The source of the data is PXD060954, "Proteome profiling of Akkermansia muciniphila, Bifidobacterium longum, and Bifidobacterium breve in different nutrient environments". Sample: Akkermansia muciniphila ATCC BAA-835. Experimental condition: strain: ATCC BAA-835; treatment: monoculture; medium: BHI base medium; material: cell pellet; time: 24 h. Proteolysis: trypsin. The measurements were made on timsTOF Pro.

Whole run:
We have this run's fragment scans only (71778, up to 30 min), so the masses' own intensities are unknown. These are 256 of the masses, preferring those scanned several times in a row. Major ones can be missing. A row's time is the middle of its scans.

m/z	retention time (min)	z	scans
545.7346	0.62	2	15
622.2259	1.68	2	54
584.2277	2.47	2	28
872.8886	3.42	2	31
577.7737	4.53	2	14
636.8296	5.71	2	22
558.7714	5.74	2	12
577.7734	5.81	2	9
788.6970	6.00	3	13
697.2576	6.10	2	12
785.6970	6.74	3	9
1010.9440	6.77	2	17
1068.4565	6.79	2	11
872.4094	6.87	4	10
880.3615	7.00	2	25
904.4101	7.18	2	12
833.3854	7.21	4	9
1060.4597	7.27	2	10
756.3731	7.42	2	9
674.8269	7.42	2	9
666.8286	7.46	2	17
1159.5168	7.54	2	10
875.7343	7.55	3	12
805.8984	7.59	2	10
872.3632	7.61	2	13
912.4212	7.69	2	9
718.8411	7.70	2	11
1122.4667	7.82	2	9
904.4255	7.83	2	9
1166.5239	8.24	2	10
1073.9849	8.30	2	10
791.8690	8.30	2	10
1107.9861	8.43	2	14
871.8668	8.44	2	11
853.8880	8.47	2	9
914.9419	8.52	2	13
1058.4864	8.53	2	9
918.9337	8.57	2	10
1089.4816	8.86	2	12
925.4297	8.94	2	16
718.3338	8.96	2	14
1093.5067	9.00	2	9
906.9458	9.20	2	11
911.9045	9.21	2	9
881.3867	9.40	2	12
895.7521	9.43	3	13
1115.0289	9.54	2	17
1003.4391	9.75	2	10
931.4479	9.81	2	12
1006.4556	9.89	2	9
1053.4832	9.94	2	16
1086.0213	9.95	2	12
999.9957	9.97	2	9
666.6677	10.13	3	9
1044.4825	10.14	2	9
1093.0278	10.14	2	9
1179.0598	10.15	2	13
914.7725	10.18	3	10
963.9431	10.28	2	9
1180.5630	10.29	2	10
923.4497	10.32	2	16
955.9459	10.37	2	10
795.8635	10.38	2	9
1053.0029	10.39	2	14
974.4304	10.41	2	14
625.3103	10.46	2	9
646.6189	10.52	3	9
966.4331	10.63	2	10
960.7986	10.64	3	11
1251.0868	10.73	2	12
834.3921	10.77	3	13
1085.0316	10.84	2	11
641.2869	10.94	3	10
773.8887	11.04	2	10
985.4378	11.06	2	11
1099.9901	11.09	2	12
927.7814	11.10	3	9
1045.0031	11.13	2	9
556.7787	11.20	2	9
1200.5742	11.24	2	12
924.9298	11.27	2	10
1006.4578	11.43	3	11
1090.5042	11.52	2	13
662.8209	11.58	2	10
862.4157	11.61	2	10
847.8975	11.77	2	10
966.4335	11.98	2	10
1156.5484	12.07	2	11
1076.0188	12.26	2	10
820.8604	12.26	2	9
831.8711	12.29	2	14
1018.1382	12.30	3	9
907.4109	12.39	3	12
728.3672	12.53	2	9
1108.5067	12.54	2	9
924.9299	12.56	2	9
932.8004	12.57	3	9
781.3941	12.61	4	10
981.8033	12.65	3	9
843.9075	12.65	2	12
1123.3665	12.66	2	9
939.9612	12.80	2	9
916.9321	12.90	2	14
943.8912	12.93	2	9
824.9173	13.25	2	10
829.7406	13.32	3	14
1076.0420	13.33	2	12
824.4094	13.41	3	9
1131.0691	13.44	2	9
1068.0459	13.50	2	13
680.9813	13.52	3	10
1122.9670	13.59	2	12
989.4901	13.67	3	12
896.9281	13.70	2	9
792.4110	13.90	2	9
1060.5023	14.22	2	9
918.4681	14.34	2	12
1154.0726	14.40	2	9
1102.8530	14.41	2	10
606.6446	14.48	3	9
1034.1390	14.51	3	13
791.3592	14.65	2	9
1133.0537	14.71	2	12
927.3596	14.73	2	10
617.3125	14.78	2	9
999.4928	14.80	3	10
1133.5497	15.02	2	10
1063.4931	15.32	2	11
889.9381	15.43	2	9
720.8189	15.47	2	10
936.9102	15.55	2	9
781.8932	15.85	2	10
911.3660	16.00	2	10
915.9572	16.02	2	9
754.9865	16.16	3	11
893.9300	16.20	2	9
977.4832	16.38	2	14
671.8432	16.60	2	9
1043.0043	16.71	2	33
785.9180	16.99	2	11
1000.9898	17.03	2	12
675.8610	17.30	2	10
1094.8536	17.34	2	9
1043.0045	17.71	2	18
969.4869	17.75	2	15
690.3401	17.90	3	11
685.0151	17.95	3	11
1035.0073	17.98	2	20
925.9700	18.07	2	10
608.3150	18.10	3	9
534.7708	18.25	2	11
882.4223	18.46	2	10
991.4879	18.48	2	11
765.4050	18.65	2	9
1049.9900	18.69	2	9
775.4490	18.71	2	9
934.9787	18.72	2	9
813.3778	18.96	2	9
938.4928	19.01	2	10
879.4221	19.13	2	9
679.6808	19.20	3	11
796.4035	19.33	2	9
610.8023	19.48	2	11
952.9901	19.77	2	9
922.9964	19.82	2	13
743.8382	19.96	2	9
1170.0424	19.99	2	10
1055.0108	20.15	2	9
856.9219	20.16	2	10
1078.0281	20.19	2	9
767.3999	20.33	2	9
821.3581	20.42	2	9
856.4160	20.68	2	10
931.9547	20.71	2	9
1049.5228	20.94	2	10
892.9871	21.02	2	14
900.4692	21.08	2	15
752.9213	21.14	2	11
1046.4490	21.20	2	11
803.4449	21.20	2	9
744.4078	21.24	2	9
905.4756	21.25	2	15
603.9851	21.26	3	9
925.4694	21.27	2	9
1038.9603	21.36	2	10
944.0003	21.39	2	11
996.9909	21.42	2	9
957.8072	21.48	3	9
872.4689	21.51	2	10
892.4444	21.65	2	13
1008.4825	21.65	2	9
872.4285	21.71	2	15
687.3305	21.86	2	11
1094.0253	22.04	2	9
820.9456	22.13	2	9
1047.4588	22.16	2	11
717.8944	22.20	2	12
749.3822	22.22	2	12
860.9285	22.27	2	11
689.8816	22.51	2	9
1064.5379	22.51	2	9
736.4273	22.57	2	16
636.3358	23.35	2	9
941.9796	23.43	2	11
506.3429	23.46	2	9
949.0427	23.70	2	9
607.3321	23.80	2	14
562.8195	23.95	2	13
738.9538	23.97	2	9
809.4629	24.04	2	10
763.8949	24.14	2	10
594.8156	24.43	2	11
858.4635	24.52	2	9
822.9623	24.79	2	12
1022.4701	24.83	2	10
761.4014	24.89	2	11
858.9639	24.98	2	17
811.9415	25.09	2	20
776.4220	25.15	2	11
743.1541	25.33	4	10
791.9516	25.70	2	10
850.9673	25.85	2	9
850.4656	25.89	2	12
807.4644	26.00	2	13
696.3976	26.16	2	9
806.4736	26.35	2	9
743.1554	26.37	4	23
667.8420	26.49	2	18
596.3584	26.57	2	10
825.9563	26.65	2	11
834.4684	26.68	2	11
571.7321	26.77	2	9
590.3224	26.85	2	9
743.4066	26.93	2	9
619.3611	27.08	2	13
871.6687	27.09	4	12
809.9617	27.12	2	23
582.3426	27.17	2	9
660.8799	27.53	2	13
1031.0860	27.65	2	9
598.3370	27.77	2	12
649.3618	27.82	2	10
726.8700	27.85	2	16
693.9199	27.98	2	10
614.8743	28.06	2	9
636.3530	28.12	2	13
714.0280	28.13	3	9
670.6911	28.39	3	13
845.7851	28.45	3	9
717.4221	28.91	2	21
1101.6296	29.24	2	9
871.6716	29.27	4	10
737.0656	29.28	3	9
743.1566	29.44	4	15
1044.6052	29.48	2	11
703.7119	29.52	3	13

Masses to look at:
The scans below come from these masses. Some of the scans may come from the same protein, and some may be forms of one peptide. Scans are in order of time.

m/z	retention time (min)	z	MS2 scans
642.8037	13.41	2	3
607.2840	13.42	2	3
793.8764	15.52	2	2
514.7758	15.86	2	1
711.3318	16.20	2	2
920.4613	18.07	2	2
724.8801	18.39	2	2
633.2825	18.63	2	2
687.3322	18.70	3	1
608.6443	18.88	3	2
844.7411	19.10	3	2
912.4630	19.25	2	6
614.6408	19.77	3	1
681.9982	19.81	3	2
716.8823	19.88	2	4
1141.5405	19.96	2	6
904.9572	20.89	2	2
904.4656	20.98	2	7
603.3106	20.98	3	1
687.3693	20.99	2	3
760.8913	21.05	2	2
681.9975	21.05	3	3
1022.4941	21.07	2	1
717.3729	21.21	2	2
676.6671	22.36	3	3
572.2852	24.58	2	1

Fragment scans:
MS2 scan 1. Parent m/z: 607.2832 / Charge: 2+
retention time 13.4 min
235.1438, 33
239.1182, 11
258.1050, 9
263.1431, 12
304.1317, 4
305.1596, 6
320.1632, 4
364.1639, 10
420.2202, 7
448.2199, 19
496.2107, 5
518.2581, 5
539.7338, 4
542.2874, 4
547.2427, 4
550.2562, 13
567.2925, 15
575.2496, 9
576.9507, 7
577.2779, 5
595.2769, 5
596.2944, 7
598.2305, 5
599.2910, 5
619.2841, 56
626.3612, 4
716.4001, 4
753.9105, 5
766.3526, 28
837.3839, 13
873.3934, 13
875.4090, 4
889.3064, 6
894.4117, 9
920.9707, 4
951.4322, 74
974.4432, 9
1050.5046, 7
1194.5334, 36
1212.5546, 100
First choice: YVGGAFPSAC(cam)GK
Reliability: 99%
Protein: Phosphoenolpyruvate carboxykinase [GTP] (pckG, B2URF0)
Peak annotations: a2 (235.14), b2 (263.14), b3 (320.16), y3 (364.16), a5 (420.22), b5 (448.22), a6 (567.29), b6-H2O (577.28), b6 (595.28), y6 (619.28), y7 (766.35), y8 (837.38), y9 (894.41), y10 (951.43), y11 (1050.50)

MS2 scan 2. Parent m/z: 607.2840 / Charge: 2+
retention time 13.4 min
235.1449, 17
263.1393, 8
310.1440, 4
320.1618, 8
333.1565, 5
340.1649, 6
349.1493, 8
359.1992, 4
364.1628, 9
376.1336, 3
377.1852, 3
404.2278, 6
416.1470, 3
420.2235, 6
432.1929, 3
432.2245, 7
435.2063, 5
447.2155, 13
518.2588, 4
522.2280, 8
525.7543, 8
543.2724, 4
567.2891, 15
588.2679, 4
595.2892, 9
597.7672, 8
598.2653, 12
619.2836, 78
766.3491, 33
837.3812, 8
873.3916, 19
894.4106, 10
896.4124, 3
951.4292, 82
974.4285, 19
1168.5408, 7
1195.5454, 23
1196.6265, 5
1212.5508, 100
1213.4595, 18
Same precursor as scan 1 and at about the same time. The peaks in common include that scan's b3, b6, y3, y6, y7, y8, y9 and y10.
First choice: YVGGAFPSAC(cam)GK
Reliability: 99%
Protein: Phosphoenolpyruvate carboxykinase [GTP] (pckG, B2URF0)
Peak annotations: a2 (235.14), b2 (263.14), y6++ (310.14), b3 (320.16), int(GGAF) (333.16), y3 (364.16), b4 (377.19), y4 (435.21), y5 (522.23), y11++ (525.75), a6 (567.29), b6 (595.29), y6 (619.28), y7 (766.35), y8 (837.38), y9 (894.41), y10 (951.43)

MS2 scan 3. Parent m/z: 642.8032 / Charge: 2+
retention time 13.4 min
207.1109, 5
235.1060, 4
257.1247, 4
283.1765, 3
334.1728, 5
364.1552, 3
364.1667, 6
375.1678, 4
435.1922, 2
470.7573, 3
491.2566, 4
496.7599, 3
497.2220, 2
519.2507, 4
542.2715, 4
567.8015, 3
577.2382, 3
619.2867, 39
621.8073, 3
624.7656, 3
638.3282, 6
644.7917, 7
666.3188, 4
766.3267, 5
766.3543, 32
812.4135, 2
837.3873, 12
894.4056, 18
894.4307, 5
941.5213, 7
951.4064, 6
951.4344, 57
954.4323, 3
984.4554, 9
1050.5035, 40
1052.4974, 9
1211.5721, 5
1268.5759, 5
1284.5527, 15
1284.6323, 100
Relative to scan 2, this peptide measures about 71.04 Da heavier. Recurring here: scan 2's y3, y6, y7, y8, y9 and y10. Shifted by that mass: scan 2's b2 to 334.17 (b3 here), b6 to 666.32 (b7 here).
First choice: AYVGGAFPSAC(cam)GK
Reliability: 99%
Protein: Phosphoenolpyruvate carboxykinase [GTP] (pckG, B2URF0)
Peak annotations: a2 (207.11), b2 (235.11), b3 (334.17), y3 (364.17), y7-NH3++ (375.17), y4 (435.19), a6 (491.26), b6 (519.25), y6 (619.29), a7 (638.33), b7 (666.32), y7 (766.35), y8 (837.39), y9 (894.41), y10 (951.43), y11 (1050.50)

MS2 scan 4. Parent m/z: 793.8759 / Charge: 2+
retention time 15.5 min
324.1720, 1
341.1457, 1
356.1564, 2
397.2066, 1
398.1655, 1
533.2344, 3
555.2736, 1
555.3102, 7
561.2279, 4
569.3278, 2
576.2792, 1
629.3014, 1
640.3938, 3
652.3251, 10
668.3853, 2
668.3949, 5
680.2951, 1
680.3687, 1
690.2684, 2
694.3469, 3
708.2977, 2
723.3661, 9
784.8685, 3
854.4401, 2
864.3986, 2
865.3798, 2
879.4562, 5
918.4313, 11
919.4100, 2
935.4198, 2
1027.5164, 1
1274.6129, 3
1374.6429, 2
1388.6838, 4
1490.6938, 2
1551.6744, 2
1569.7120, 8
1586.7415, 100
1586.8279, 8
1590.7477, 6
First choice: PENGYFGVAPGTSYK
Reliability: 99%
Protein: Phosphoenolpyruvate carboxykinase [GTP] (pckG, B2URF0)
Peak annotations: b3 (341.15), y3 (397.21), b4 (398.17), a5 (533.23), y5 (555.27), b5 (561.23), y6 (652.33), b6 (708.30), y7 (723.37), precursor-H2O++ (784.87), b8 (864.40), y9 (879.46), b9 (935.42), precursor (1586.74)

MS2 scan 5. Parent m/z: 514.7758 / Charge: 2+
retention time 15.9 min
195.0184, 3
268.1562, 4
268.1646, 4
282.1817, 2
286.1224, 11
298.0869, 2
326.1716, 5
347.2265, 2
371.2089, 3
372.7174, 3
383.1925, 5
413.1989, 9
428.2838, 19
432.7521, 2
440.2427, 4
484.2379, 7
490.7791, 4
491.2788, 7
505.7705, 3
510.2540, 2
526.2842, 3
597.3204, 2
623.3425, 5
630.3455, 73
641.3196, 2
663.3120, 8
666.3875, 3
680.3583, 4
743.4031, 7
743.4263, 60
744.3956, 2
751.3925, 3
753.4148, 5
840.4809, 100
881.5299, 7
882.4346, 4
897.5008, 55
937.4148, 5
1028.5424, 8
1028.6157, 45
First choice: MGPLDSPLAK
Reliability: 99%
Protein: Phosphoenolpyruvate carboxykinase [GTP] (pckG, B2URF0)
Peak annotations: int(GPL) (268.16), int(PLA) (282.18), b3 (286.12), int(PLD) (326.17), int(GPLD) (383.19), int(PLDS) (413.20), y4 (428.28), precursor-H2O++ (505.77), int(PLDSP) (510.25), y6 (630.35), y7 (743.43), y8 (840.48), b9 (882.43), y9 (897.50), precursor (1028.54)

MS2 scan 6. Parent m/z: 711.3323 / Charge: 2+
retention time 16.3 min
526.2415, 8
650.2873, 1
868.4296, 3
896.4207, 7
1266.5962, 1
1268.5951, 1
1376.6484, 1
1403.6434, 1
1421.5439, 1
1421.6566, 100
First choice: RDGYGTFVPC(cam)LH
Reliability: 90%
Protein: Phosphoenolpyruvate carboxykinase [GTP] (pckG, B2URF0)
Peak annotations: y4 (526.24), b6 (650.29), a8 (868.43), b8 (896.42), b11 (1266.60), precursor (1421.66)

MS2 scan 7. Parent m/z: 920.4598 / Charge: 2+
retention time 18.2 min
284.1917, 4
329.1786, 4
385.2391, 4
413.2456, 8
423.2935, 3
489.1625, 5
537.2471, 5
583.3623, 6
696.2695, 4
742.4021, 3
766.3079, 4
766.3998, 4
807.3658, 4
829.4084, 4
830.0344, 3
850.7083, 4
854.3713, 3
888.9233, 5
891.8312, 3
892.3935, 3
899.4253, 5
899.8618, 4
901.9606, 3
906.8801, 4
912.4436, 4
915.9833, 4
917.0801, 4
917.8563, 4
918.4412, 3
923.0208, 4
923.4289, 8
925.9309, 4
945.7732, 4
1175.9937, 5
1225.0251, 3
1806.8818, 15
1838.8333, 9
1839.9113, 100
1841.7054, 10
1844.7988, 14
First choice: IGIEITDSP(ox)YVVTNM(ox)R
Reliability: 35%
Other contenders: another sequence or form, probability 65%
Protein: Phosphoenolpyruvate carboxykinase [GTP] (pckG, B2URF0), if the peptide is right
Peak annotations: b3 (284.19), b4 (413.25), y4 (537.25), b7 (742.40), precursor (1839.91)

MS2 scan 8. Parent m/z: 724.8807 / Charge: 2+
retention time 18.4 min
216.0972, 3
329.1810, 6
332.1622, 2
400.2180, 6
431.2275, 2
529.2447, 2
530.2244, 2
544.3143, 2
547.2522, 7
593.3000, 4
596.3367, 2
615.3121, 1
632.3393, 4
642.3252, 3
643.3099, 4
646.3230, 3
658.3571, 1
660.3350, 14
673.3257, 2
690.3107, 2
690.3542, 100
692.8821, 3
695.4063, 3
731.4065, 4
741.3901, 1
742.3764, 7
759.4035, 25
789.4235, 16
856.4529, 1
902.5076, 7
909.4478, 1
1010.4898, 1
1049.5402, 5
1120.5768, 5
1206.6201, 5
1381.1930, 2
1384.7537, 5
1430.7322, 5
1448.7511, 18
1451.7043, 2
First choice: TNLAM(ox)LVPPASYR
Reliability: 99%
Protein: Phosphoenolpyruvate carboxykinase [GTP] (pckG, B2URF0)
Peak annotations: b2 (216.10), b3 (329.18), int(LAM(ox)) (332.16), b4 (400.22), int(AM(ox)LV) (431.23), b5-H2O (529.24), b5-NH3 (530.22), b5 (547.25), y5 (593.30), b6-CH4SO (596.34), a6 (632.34), b6-H2O (642.33), b6-NH3 (643.31), b6 (660.34), y6-NH3 (673.33), y6 (690.35), precursor-CH4SO++ (692.88), b7-CH4SO (695.41), a7 (731.41), b7-H2O (741.39), b7-NH3 (742.38), b7 (759.40), y7 (789.42), b8 (856.45), y8 (902.51), y9 (1049.54), y10 (1120.58), precursor (1448.75)

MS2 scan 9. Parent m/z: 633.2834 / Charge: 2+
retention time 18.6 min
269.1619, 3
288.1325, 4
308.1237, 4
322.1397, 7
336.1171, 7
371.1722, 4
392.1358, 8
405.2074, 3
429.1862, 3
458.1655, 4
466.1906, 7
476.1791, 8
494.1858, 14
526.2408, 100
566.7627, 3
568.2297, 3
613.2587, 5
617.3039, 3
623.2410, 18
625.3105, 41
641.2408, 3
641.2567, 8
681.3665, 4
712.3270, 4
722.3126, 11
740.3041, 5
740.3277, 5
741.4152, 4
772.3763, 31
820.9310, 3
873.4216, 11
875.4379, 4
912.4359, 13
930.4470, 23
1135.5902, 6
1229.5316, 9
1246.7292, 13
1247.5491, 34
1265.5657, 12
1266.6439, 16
Against scan 6, this peptide measures about 156.10 Da lighter. Recurring here: scan 6's y4. Shifted by that mass: scan 6's b6 to 494.19 (b5 here), b8 to 740.33 (b7 here).
First choice: DGYGTFVPC(cam)LH
Reliability: 99%
Protein: Phosphoenolpyruvate carboxykinase [GTP] (pckG, B2URF0)
Peak annotations: y2 (269.16), a3 (308.12), int(YGT) (322.14), b3 (336.12), int(PC(cam)L) (371.17), y3 (429.19), a5 (466.19), b5-H2O (476.18), b5 (494.19), y4 (526.24), y10-H2O++ (566.76), a6 (613.26), b6-H2O (623.24), y5 (625.31), b6 (641.26), a7 (712.33), b7-H2O (722.31), b7 (740.33), y6 (772.38), y7 (873.42), y8-H2O (912.44), y8 (930.45)

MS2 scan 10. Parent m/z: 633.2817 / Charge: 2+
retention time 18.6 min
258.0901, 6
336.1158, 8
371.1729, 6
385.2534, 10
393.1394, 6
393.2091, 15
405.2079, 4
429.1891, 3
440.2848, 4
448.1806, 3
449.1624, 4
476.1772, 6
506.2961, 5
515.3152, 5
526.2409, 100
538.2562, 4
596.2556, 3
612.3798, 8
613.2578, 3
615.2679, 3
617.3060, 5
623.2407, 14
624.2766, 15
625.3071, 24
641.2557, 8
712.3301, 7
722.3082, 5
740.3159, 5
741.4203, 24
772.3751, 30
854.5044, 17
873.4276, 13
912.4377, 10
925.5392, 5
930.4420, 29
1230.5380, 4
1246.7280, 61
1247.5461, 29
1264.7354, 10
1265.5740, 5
The same precursor as scan 9 and at about the same time. The peaks in common include that scan's b6, b7, y3, y4, y5, y6, y7 and y8.
First choice: DGYGTFVPC(cam)LH
Reliability: 99%
Protein: Phosphoenolpyruvate carboxykinase [GTP] (pckG, B2URF0)
Peak annotations: int(PC(cam)) (258.09), b3 (336.12), int(PC(cam)L) (371.17), b4 (393.14), int(GTFV) (405.21), y3 (429.19), b5-H2O (476.18), y4 (526.24), y9-H2O++ (538.26), a6 (613.26), b6-H2O (623.24), precursor-H2O++ (624.28), y5 (625.31), b6 (641.26), a7 (712.33), b7-H2O (722.31), b7 (740.32), y6 (772.38), y7 (873.43), y8-H2O (912.44), y8 (930.44)

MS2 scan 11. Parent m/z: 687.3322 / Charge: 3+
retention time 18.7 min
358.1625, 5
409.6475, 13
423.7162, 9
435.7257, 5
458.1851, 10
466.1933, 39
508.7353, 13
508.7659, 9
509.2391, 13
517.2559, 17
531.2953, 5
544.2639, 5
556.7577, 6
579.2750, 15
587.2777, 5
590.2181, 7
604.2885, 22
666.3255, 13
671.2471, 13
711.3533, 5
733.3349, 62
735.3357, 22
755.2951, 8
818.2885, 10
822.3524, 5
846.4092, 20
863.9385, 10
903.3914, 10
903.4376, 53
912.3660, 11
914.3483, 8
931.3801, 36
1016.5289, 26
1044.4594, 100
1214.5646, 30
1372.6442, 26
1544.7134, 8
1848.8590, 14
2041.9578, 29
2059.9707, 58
First choice: WM(ox)AEHM(ox)LLLGIESPDGTK
Reliability: 99%
Protein: Phosphoenolpyruvate carboxykinase [GTP] (pckG, B2URF0)
Peak annotations: y7-H2O++ (358.16), b6++ (409.65), y8++ (423.72), b7++ (466.19), y10++ (508.77), y5 (517.26), b9++ (579.28), y6-NH3 (587.28), y6 (604.29), y7 (733.33), b6 (818.29), y8 (846.41), y16++ (863.94), y9 (903.44), b7 (931.38), y10 (1016.53), b8 (1044.46), b10 (1214.56), precursor (2059.97)

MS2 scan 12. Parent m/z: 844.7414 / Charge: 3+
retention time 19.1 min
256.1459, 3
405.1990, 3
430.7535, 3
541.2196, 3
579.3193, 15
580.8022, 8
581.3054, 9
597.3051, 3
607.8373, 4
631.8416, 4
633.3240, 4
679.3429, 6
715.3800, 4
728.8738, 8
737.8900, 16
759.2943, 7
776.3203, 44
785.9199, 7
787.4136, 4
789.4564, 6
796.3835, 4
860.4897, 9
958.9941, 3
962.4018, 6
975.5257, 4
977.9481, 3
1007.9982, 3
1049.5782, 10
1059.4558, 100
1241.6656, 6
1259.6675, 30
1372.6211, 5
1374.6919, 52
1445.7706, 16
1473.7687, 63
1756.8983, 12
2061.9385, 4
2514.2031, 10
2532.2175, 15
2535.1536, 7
First choice: LHTVGAPLADGQVDVPWPC(cam)NEEK
Reliability: 99%
Protein: Phosphoenolpyruvate carboxykinase [GTP] (pckG, B2URF0)
Peak annotations: y3 (405.20), b9++ (430.75), int(PWPC(cam)) (541.22), b6 (579.32), b12++ (580.80), b12++ M+1 (581.31), b14-NH3++ (679.34), b15-NH3++ (728.87), y6-NH3 (759.29), y6 (776.32), b16++ (785.92), b8 (789.46), b9 (860.49), y7 (962.40), b10 (975.53), y8 (1059.46), b13-H2O (1241.67), b13 (1259.67), y11 (1372.62), b14 (1374.69), a15 (1445.77), b15 (1473.77), b17 (1756.90), precursor (2532.22)

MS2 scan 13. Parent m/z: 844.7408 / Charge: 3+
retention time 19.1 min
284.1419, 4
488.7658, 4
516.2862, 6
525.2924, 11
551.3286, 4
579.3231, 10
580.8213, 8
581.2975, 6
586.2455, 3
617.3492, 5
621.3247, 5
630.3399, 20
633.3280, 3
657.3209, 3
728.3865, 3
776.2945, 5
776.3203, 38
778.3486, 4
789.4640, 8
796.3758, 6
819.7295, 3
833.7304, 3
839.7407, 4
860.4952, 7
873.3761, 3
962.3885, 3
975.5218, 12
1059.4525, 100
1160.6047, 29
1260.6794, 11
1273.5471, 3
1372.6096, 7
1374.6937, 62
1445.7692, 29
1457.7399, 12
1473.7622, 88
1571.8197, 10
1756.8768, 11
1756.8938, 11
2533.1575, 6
Same precursor as scan 12 and at about the same time. The peaks in common include that scan's b9, b10, b14, b15, b17, y6, y8 and y11.
First choice: LHTVGAPLADGQVDVPWPC(cam)NEEK
Reliability: 90%
Protein: Phosphoenolpyruvate carboxykinase [GTP] (pckG, B2URF0)
Peak annotations: a6 (551.33), b6 (579.32), b13++ (630.34), b15-H2O++ (728.39), y6 (776.32), b8 (789.46), b9 (860.50), b10 (975.52), y8 (1059.45), b12 (1160.60), y10 (1273.55), y11 (1372.61), b14 (1374.69), a15 (1445.77), b15 (1473.76), b17 (1756.89)

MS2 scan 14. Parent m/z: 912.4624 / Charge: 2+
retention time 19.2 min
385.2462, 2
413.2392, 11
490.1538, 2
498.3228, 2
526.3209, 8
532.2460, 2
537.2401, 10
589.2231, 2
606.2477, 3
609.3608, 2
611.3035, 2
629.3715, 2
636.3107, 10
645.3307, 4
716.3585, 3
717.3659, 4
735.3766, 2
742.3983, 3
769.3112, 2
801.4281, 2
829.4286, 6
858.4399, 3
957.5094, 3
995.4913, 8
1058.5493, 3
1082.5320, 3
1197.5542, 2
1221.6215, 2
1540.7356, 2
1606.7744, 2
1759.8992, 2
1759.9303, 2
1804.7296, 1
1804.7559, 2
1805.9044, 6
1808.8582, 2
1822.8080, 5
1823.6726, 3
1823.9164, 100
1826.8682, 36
First choice: IGIEITDSPYVVTNM(ox)R
Reliability: 99%
Protein: Phosphoenolpyruvate carboxykinase [GTP] (pckG, B2URF0)
Peak annotations: a4 (385.25), b4 (413.24), b5 (526.32), y4 (537.24), b6-H2O (609.36), y5 (636.31), y6-H2O (717.37), y6 (735.38), b7 (742.40), a8 (801.43), b8 (829.43), y8 (995.49), y9 (1082.53), y10 (1197.55), y13 (1540.74), precursor (1823.92)

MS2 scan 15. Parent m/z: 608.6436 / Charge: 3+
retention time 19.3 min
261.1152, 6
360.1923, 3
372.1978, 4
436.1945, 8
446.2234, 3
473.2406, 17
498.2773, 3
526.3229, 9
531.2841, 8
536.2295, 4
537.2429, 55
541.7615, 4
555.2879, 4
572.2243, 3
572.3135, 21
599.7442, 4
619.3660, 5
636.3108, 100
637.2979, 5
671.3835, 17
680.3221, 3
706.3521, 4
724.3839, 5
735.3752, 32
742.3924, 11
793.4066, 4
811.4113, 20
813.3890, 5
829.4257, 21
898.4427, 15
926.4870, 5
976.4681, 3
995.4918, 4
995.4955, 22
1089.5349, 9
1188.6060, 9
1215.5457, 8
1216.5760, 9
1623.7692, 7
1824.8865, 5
The same neutral mass as scan 14, at another charge and at about the same time. Recurring here: scan 14's b5, b7, b8, y4, y5, y6 and y8.
First choice: IGIEITDSPYVVTNM(ox)R
Reliability: 99%
Protein: Phosphoenolpyruvate carboxykinase [GTP] (pckG, B2URF0)
Peak annotations: int(PYV) (360.19), y3-CH4SO (372.20), y3 (436.19), b5 (526.32), y4 (537.24), y9++ (541.76), y5-CH4SO (572.31), y5 (636.31), y6-CH4SO (671.38), y12++ (706.35), b7-H2O (724.38), y6 (735.38), b7 (742.39), b8-H2O (811.41), b8 (829.43), y7 (898.44), b9 (926.49), y8 (995.50), b10 (1089.53), b11 (1188.61)

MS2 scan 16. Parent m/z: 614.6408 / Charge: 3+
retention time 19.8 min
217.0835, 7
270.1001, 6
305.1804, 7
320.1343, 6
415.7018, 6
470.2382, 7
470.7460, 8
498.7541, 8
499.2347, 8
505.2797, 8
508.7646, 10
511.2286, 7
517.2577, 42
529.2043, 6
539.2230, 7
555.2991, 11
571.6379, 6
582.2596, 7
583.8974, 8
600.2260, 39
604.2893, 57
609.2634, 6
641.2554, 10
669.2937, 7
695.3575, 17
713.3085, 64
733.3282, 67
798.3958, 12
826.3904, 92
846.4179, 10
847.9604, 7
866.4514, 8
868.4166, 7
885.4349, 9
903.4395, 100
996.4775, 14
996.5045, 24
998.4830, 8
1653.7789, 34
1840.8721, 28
Relative to scan 11, this peptide measures about 218.07 Da lighter. Shared peaks include that scan's y5, y6, y7, y8, y9 and y10++. Shifted by that mass, divided by the ion's charge: that scan's b6 to 600.23 (b5 here), b7 to 713.31 (b6 here), b8 to 826.39 (b7 here), b9++ to 470.24 (b8++ here), b10 to 996.50 (b9 here).
First choice: MAEHMLLLGIESPDGTK
Reliability: 99%
Protein: Phosphoenolpyruvate carboxykinase [GTP] (pckG, B2URF0)
Peak annotations: y3 (305.18), b8++ (470.24), b9++ (498.75), y10++ (508.76), int(EHML) (511.23), y5 (517.26), b10++ (555.30), b5 (600.23), y6 (604.29), b6 (713.31), y7 (733.33), a7 (798.40), b7 (826.39), y8 (846.42), y9-H2O (885.43), y9 (903.44), b9 (996.50)

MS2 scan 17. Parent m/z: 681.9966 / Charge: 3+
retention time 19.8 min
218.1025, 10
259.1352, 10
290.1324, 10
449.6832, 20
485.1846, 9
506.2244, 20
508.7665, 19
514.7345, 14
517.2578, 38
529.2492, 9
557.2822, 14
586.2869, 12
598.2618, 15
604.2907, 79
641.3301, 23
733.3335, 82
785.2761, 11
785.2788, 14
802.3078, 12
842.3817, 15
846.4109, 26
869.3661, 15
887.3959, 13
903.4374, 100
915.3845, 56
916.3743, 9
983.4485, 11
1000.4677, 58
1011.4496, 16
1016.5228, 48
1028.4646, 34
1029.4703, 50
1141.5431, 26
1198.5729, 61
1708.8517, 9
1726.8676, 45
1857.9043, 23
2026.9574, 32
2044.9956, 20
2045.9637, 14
Compared with scan 11, the neutral mass is about 16.01 Da lighter. Recurring here: that scan's y5, y6, y7, y8, y9, y10 and y10++. Moved by the same mass: that scan's b7 to 915.38, b8 to 1028.46, b10 to 1198.57.
First choice: WMAEHM(ox)LLLGIESPDGTK
Reliability: 80%
Other contenders: WM(ox)AEHMLLLGIESPDGTK, probability 20%
These differ only in where the modification sits.
Protein: Phosphoenolpyruvate carboxykinase [GTP] (pckG, B2URF0)
Peak annotations, taking the likeliest candidate: y5++ (259.14), a2 (290.13), y10++ (508.77), b8++ (514.73), y5 (517.26), y6-H2O (586.29), y6 (604.29), y7 (733.33), b6 (802.31), y8 (846.41), y9 (903.44), b7 (915.38), a8 (1000.47), y10 (1016.52), b8 (1028.46), b9 (1141.54), b10 (1198.57), y16-H2O (1708.85), y16 (1726.87), y17 (1857.90)

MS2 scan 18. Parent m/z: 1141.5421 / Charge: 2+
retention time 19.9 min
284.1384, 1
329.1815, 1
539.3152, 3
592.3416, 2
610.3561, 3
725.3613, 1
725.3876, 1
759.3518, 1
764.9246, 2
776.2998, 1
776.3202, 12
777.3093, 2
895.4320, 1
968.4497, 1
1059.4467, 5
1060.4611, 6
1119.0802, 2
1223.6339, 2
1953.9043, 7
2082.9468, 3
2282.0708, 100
Against scan 13, this peptide measures about 250.13 Da lighter. Shared peaks include that scan's y6 and y8. Shifted by that mass: that scan's b9 to 610.36 (b7 here), b10 to 725.39 (b8 here), b15 to 1223.63 (b13 here).
First choice: TVGAPLADGQVDVPWPC(cam)NEEK
Reliability: 90%
Protein: Phosphoenolpyruvate carboxykinase [GTP] (pckG, B2URF0)
Peak annotations: b4 (329.18), b6 (539.32), b7-H2O (592.34), b7 (610.36), b8 (725.39), y6 (776.32), y17-H2O++ (968.45), y8 (1059.45), b13 (1223.63), y17 (1953.90), precursor (2282.07)

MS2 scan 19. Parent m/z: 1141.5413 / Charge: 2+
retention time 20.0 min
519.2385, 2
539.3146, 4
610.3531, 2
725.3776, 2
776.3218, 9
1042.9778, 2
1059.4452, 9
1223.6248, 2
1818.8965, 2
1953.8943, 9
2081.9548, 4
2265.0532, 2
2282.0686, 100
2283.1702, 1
The same precursor as scan 18 and at about the same time. Shared peaks include scan 18's b6, b7, b8, b13, y6, y8 and y17.
First choice: TVGAPLADGQVDVPWPC(cam)NEEK
Reliability: 90%
Protein: Phosphoenolpyruvate carboxykinase [GTP] (pckG, B2URF0)
Peak annotations: y4 (519.24), b6 (539.31), b7 (610.35), b8 (725.38), y6 (776.32), y8 (1059.45), b13 (1223.62), y17 (1953.89), y19 (2081.95), precursor (2282.07)

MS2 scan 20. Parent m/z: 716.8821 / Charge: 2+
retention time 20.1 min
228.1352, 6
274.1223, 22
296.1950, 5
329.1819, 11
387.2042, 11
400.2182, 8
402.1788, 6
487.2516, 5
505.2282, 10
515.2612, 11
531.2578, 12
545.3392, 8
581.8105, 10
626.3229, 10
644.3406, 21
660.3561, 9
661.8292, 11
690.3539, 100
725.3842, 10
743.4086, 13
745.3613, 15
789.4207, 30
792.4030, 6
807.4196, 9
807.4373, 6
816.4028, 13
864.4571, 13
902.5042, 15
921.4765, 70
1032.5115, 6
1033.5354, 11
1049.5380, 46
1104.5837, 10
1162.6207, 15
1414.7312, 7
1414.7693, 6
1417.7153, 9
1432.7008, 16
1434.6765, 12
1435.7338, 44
Relative to scan 8, the neutral mass is about 16.00 Da lighter. The peaks in common include that scan's b3, b4, y6, y7 and y8. Moved by the same mass: that scan's b5 to 531.26, b6 to 644.34, b7 to 743.41, y9 to 1033.54, y10 to 1104.58.
First choice: TNLAMLVPPASYR
Reliability: 90%
Protein: Phosphoenolpyruvate carboxykinase [GTP] (pckG, B2URF0)
Peak annotations: b3 (329.18), b4 (400.22), b5 (531.26), b6 (644.34), y6 (690.35), b7 (743.41), y7 (789.42), y8 (902.50), y9 (1033.54), y10 (1104.58)

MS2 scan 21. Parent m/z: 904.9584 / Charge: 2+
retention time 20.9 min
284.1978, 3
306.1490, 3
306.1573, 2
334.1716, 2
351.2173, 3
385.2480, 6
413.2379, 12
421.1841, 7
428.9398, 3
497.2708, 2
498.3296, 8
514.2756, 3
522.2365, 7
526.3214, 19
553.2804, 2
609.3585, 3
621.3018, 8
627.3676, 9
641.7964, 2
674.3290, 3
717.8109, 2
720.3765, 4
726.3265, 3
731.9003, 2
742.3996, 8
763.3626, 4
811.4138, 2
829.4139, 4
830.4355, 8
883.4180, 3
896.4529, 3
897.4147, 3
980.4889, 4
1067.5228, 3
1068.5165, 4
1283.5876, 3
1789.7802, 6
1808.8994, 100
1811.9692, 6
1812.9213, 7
Against scan 15, this peptide measures about 15.01 Da lighter. The peaks in common include that scan's b5, b7 and b8. Moved by the same mass: scan 15's y3 to 421.18, y4 to 522.24, y5 to 621.30, y6 to 720.38, y7 to 883.42.
First choice: IGIEITDSPYVVTN(deam)MR
Reliability: 99%
Protein: Phosphoenolpyruvate carboxykinase [GTP] (pckG, B2URF0)
Peak annotations: b3 (284.20), y2 (306.16), b4 (413.24), y3 (421.18), a5 (498.33), y4 (522.24), b5 (526.32), b6-H2O (609.36), y5 (621.30), b6 (627.37), y6 (720.38), b7 (742.40), y13++ (763.36), b8-H2O (811.41), b8 (829.41), y7 (883.42), precursor-NH3++ (896.45), y8 (980.49), y9 (1067.52), y11 (1283.59), precursor (1808.90)

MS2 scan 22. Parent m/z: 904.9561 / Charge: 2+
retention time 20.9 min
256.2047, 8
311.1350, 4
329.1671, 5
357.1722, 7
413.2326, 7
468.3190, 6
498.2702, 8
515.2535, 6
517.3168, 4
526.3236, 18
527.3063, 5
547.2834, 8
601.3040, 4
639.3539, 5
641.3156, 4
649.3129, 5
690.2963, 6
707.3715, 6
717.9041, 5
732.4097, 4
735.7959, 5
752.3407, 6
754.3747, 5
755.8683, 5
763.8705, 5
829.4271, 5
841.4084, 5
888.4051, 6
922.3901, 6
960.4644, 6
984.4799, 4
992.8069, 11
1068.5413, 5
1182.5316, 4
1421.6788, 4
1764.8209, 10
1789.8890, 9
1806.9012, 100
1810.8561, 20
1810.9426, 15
First choice: IGIEITDSPYVVTN(deam)MR
Reliability: 50%
Other contenders: another sequence or form, probability 50%
Protein: Phosphoenolpyruvate carboxykinase [GTP] (pckG, B2URF0), if the peptide is right
Peak annotations: a3 (256.20), b4 (413.23), b5 (526.32), b8 (829.43), y10 (1182.53)

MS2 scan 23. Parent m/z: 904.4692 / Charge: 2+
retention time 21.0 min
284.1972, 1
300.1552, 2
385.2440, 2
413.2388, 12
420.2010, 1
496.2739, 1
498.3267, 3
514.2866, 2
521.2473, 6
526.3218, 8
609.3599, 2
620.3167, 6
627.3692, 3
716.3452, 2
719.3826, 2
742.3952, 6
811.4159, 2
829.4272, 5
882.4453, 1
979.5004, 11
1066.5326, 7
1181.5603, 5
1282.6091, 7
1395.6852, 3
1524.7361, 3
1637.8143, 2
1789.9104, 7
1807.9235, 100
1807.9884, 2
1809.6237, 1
Compared with scan 21, this peptide measures about 0.98 Da lighter. Recurring here: scan 21's b3, b4, b5, b6, b7 and b8. Shifted by that mass: scan 21's y3 to 420.20, y4 to 521.25, y5 to 620.32, y6 to 719.38, y7 to 882.45.
First choice: IGIEITDSPYVVTNMR
Reliability: 99%
Protein: Phosphoenolpyruvate carboxykinase [GTP] (pckG, B2URF0)
Peak annotations: b3 (284.20), int(GIE) (300.16), a4 (385.24), b4 (413.24), y3 (420.20), a5 (498.33), y4 (521.25), b5 (526.32), b6-H2O (609.36), y5 (620.32), b6 (627.37), y6 (719.38), b7 (742.40), b8-H2O (811.42), b8 (829.43), y7 (882.45), y8 (979.50), y9 (1066.53), y10 (1181.56), y11 (1282.61), y12 (1395.69), y13 (1524.74), y14 (1637.81), precursor (1807.92)

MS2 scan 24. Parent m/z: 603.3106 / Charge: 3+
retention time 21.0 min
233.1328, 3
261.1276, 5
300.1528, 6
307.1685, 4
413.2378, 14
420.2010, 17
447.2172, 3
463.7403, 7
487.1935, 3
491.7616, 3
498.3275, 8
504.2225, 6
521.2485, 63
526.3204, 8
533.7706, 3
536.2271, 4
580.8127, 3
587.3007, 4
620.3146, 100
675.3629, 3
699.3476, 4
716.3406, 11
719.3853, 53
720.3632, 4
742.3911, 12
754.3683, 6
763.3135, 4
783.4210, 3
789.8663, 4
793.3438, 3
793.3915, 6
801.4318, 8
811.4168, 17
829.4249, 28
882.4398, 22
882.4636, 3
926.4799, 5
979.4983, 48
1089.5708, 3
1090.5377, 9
Same neutral mass as scan 23, in a different charge state and at about the same time. The peaks in common include that scan's b7, b8, y3, y4, y5, y6, y7 and y8.
First choice: IGIEITDSPYVVTNMR
Reliability: 99%
Protein: Phosphoenolpyruvate carboxykinase [GTP] (pckG, B2URF0)
Peak annotations: y4++ (261.13), int(GIE) (300.15), b4 (413.24), y3 (420.20), a5 (498.33), y4-NH3 (504.22), y4 (521.25), b5 (526.32), y9++ (533.77), y5 (620.31), y6 (719.39), b7 (742.39), a8 (801.43), b8-H2O (811.42), b8 (829.42), y7 (882.44), b9 (926.48), y8 (979.50)

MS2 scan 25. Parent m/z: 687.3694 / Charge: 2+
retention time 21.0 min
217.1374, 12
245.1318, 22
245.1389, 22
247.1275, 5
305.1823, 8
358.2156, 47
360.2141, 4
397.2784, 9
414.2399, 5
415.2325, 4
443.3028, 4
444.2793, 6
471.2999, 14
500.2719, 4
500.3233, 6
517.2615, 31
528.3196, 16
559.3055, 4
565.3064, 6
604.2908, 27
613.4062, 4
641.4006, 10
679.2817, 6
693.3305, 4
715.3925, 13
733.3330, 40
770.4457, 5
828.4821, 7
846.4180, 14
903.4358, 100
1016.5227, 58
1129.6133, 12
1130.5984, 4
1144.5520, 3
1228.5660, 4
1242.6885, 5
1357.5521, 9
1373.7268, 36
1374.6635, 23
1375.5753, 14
Against scan 16, the neutral mass is about 468.18 Da lighter. The peaks in common include scan 16's y3, y5, y6, y7, y8 and y9. Moved by the same mass: scan 16's b6 to 245.13 (b2 here), b7 to 358.22 (b3 here), b9 to 528.32 (b5 here).
First choice: MLLLGIESPDGTK
Reliability: 99%
Protein: Phosphoenolpyruvate carboxykinase [GTP] (pckG, B2URF0)
Peak annotations: a2 (217.14), b2 (245.13), y3 (305.18), b3 (358.22), int(LLLG) (397.28), a4 (443.30), b4 (471.30), a5 (500.32), y5 (517.26), b5 (528.32), y11++ (565.31), y6 (604.29), a6 (613.41), b6 (641.40), y7 (733.33), b7 (770.45), y8 (846.42), y9 (903.44), y10 (1016.52), y11 (1129.61), y12 (1242.69), precursor (1373.73)

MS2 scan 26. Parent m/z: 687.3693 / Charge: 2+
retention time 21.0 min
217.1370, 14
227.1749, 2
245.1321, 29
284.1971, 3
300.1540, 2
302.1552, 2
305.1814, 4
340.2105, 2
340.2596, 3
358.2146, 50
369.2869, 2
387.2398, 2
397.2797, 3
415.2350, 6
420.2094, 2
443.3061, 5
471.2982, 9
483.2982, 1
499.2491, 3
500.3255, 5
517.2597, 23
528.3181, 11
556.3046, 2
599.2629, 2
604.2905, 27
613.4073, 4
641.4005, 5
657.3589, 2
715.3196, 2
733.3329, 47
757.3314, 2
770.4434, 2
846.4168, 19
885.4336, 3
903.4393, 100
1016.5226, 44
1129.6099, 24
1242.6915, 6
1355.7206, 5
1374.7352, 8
Same precursor as scan 25 and at about the same time. The peaks in common include scan 25's y5, y6, y7, y8, y9, y10, y11 and y12.
First choice: MLLLGIESPDGTK
Reliability: 99%
Protein: Phosphoenolpyruvate carboxykinase [GTP] (pckG, B2URF0)
Peak annotations: a2 (217.14), int(LL) (227.17), b2 (245.13), int(LLG) (284.20), int(GIE) (300.15), y3 (305.18), int(LLL) (340.26), b3 (358.21), int(LLLG) (397.28), y4 (420.21), a4 (443.31), b4 (471.30), y5-H2O (499.25), a5 (500.33), y5 (517.26), b5 (528.32), y11-H2O++ (556.30), y6 (604.29), a6 (613.41), b6 (641.40), y7-H2O (715.32), y7 (733.33), b7 (770.44), y8 (846.42), y9-H2O (885.43), y9 (903.44), y10 (1016.52), y11 (1129.61), y12 (1242.69)

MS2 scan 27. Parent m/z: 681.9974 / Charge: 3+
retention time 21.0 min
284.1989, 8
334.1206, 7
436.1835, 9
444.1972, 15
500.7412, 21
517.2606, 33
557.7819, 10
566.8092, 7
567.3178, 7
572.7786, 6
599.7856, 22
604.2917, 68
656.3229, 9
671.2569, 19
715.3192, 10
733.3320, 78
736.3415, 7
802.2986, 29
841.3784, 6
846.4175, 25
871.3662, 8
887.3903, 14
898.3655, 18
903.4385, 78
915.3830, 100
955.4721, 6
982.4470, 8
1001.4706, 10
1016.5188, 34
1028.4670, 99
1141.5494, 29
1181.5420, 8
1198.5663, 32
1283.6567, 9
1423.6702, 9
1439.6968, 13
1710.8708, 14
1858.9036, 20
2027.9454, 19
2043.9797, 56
Compared with scan 11, the neutral mass is about 16.00 Da lighter. Recurring here: that scan's y5, y6, y7, y8, y9 and y10. Moved by the same mass: scan 11's b6 to 802.30, b7 to 915.38, b8 to 1028.47, b10 to 1198.57.
First choice: WM(ox)AEHMLLLGIESPDGTK
Reliability: 99%
Protein: Phosphoenolpyruvate carboxykinase [GTP] (pckG, B2URF0)
Peak annotations: b2 (334.12), y5 (517.26), b10++ (599.79), y6 (604.29), b5 (671.26), y7-H2O (715.32), y7 (733.33), b6 (802.30), y8 (846.42), a7 (887.39), y9 (903.44), b7 (915.38), y10 (1016.52), b8 (1028.47), b9 (1141.55), b10 (1198.57), y16 (1710.87), precursor (2043.98)

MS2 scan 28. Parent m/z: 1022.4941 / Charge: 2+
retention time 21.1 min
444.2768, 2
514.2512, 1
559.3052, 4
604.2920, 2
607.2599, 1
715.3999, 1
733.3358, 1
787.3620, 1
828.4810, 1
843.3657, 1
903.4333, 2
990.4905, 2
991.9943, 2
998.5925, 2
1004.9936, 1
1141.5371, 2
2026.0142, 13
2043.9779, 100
First choice: WMAEHM(ox)LLLGIESPDGTK
Reliability: 45%
Other contenders: WM(ox)AEHMLLLGIESPDGTK, probability 15%; another sequence or form, probability 40%
These differ only in where the modification sits.
Protein: Phosphoenolpyruvate carboxykinase [GTP] (pckG, B2URF0), if the peptide is right
Peak annotations, taking the likeliest candidate: y6 (604.29), y7 (733.34), y9 (903.43), b9 (1141.54), precursor (2043.98)

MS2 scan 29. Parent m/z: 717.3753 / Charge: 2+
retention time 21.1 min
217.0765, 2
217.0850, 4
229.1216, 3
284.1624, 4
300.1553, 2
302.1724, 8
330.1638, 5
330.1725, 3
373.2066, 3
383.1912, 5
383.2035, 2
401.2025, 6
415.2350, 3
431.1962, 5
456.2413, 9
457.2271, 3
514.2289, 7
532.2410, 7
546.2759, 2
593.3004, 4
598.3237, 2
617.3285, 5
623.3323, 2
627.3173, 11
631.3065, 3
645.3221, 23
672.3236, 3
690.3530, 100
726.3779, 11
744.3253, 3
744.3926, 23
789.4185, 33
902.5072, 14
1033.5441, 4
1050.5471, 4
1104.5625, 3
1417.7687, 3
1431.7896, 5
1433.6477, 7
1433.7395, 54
Relative to scan 20, this peptide measures about 0.99 Da heavier. The peaks in common include that scan's y6, y7, y8 and y9. Moved by the same mass: scan 20's b3 to 330.16, b4 to 401.20, b5 to 532.24, b6 to 645.32, b7 to 744.39.
First choice: TN(deam)LAMLVPPASYR
Reliability: 98%
Protein: Phosphoenolpyruvate carboxykinase [GTP] (pckG, B2URF0)
Peak annotations: int(N(deam)LA) (300.16), a3 (302.17), b3 (330.16), a4 (373.21), b4-H2O (383.19), b4 (401.20), int(AMLV) (415.24), int(N(deam)LAM) (431.20), b5-H2O (514.23), b5 (532.24), y5 (593.30), a6 (617.33), b6-H2O (627.32), b6 (645.32), y6 (690.35), b7-H2O (726.38), b7 (744.39), y7 (789.42), y8 (902.51), y9 (1033.54), precursor (1433.74)

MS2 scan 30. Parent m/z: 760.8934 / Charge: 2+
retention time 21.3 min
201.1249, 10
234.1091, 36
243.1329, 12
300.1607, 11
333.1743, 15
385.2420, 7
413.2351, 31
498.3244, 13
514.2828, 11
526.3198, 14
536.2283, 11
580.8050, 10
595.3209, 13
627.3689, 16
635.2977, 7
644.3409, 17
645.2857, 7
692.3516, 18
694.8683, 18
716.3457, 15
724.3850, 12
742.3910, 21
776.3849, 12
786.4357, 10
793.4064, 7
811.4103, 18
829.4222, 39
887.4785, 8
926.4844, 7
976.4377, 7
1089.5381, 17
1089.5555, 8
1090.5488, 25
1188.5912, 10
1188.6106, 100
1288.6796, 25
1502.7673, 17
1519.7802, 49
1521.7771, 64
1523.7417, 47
Relative to scan 24, the neutral mass is about 287.14 Da lighter. Shared peaks include scan 24's b4, b5, b7, b8 and b9. Shifted by that mass: that scan's y4 to 234.11 (y2 here), y5 to 333.17 (y3 here), y8 to 692.35 (y6 here).
First choice: IGIEITDSPYVVTN
Reliability: 99%
Protein: Phosphoenolpyruvate carboxykinase [GTP] (pckG, B2URF0)
Peak annotations: y2 (234.11), int(IE) (243.13), y3 (333.17), a4 (385.24), b4 (413.24), a5 (498.32), b5 (526.32), b6 (627.37), y6 (692.35), b7-H2O (724.39), b7 (742.39), b8-H2O (811.41), b8 (829.42), b9 (926.48), b10 (1089.54), y10-H2O (1090.55), b11 (1188.61)

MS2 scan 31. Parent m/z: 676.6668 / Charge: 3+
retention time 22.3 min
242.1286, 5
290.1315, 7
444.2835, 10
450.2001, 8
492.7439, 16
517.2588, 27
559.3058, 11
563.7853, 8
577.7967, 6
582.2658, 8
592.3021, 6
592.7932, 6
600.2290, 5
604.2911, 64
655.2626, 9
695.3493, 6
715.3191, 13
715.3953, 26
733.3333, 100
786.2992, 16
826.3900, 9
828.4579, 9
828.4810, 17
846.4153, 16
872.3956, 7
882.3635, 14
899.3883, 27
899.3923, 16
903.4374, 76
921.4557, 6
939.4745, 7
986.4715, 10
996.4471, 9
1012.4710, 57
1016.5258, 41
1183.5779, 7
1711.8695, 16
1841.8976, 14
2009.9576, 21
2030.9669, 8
Relative to scan 27, this peptide measures about 15.99 Da lighter. The peaks in common include scan 27's y5, y6, y7, y8, y9 and y10. Shifted by that mass: that scan's b5 to 655.26, b6 to 786.30, b7 to 899.39, b8 to 1012.47.
First choice: WMAEHMLLLGIESPDGTK
Reliability: 99%
Protein: Phosphoenolpyruvate carboxykinase [GTP] (pckG, B2URF0)
Peak annotations: a2 (290.13), b7++ (450.20), y5 (517.26), y6 (604.29), b5 (655.26), y7-H2O (715.32), y7 (733.33), b6 (786.30), y8 (846.42), b7 (899.39), y9 (903.44), y17++ (921.46), b8 (1012.47), y10 (1016.53), y17 (1841.90)

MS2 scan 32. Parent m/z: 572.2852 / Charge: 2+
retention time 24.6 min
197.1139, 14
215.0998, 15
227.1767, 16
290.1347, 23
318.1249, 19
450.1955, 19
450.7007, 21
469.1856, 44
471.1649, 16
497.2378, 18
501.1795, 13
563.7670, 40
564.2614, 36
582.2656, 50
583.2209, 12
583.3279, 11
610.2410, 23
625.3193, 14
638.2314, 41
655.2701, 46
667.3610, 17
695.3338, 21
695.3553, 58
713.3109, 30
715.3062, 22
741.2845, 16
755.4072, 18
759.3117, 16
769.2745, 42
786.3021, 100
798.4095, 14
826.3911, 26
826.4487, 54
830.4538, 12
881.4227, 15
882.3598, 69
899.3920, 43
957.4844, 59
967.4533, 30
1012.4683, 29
Against scan 31, this peptide measures about 884.42 Da lighter. Shared peaks include that scan's b6, b7, b7++ and b8. Shifted by that mass: scan 31's y17 to 957.48 (y8 here).
First choice: WMAEHMLLL
Reliability: 99%
Protein: Phosphoenolpyruvate carboxykinase [GTP] (pckG, B2URF0)
Peak annotations: b2 (318.12), b7++ (450.20), b7++ M+1 (450.70), int(MAEH) (469.19), precursor-NH3++ (563.77), y6 (755.41), b6 (786.30), y7 (826.45), b7 (899.39), y8 (957.48), b8 (1012.47)

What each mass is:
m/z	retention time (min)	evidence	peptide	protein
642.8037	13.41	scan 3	AYVGGAFPSAC(cam)GK	pckG
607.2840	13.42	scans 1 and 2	YVGGAFPSAC(cam)GK	pckG
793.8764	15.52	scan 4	PENGYFGVAPGTSYK	pckG
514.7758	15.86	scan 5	MGPLDSPLAK	pckG
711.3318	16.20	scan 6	RDGYGTFVPC(cam)LH	pckG
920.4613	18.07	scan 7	IGIEITDSP(ox)YVVTNM(ox)R (only a guess)	pckG, if the peptide is right
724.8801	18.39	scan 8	TNLAM(ox)LVPPASYR	pckG
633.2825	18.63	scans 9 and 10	DGYGTFVPC(cam)LH	pckG
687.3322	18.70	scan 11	WM(ox)AEHM(ox)LLLGIESPDGTK	pckG
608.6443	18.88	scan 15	IGIEITDSPYVVTNM(ox)R	pckG
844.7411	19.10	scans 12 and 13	LHTVGAPLADGQVDVPWPC(cam)NEEK	pckG
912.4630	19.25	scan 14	IGIEITDSPYVVTNM(ox)R	pckG
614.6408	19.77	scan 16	MAEHMLLLGIESPDGTK	pckG
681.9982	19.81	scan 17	WMAEHM(ox)LLLGIESPDGTK (site uncertain)	pckG
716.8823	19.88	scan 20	TNLAMLVPPASYR	pckG
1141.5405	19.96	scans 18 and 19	TVGAPLADGQVDVPWPC(cam)NEEK	pckG
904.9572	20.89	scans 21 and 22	IGIEITDSPYVVTN(deam)MR	pckG
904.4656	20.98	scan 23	IGIEITDSPYVVTNMR	pckG
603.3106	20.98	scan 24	IGIEITDSPYVVTNMR	pckG
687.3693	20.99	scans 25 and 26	MLLLGIESPDGTK	pckG
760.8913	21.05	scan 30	IGIEITDSPYVVTN	pckG
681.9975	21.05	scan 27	WM(ox)AEHMLLLGIESPDGTK	pckG
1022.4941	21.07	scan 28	WMAEHM(ox)LLLGIESPDGTK (only a guess)	pckG, if the peptide is right
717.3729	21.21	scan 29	TN(deam)LAMLVPPASYR	pckG
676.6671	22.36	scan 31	WMAEHMLLLGIESPDGTK	pckG
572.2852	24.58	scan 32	WMAEHMLLL	pckG

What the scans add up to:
- Scans 1, 2, 3, 4, 5, 6, 8, 9, 10, 11, 12, 13, 14, 15, 16, 17, 18, 19, 20, 21, 23, 24, 25, 26, 27, 29, 30, 31 and 32: 15 peptides of Phosphoenolpyruvate carboxykinase [GTP] (pckG, B2URF0). These scans cover residues 121-146, 171-203, 246-289 and 318-332 of its 608 residues. Scans 7, 22 and 28 may belong here too.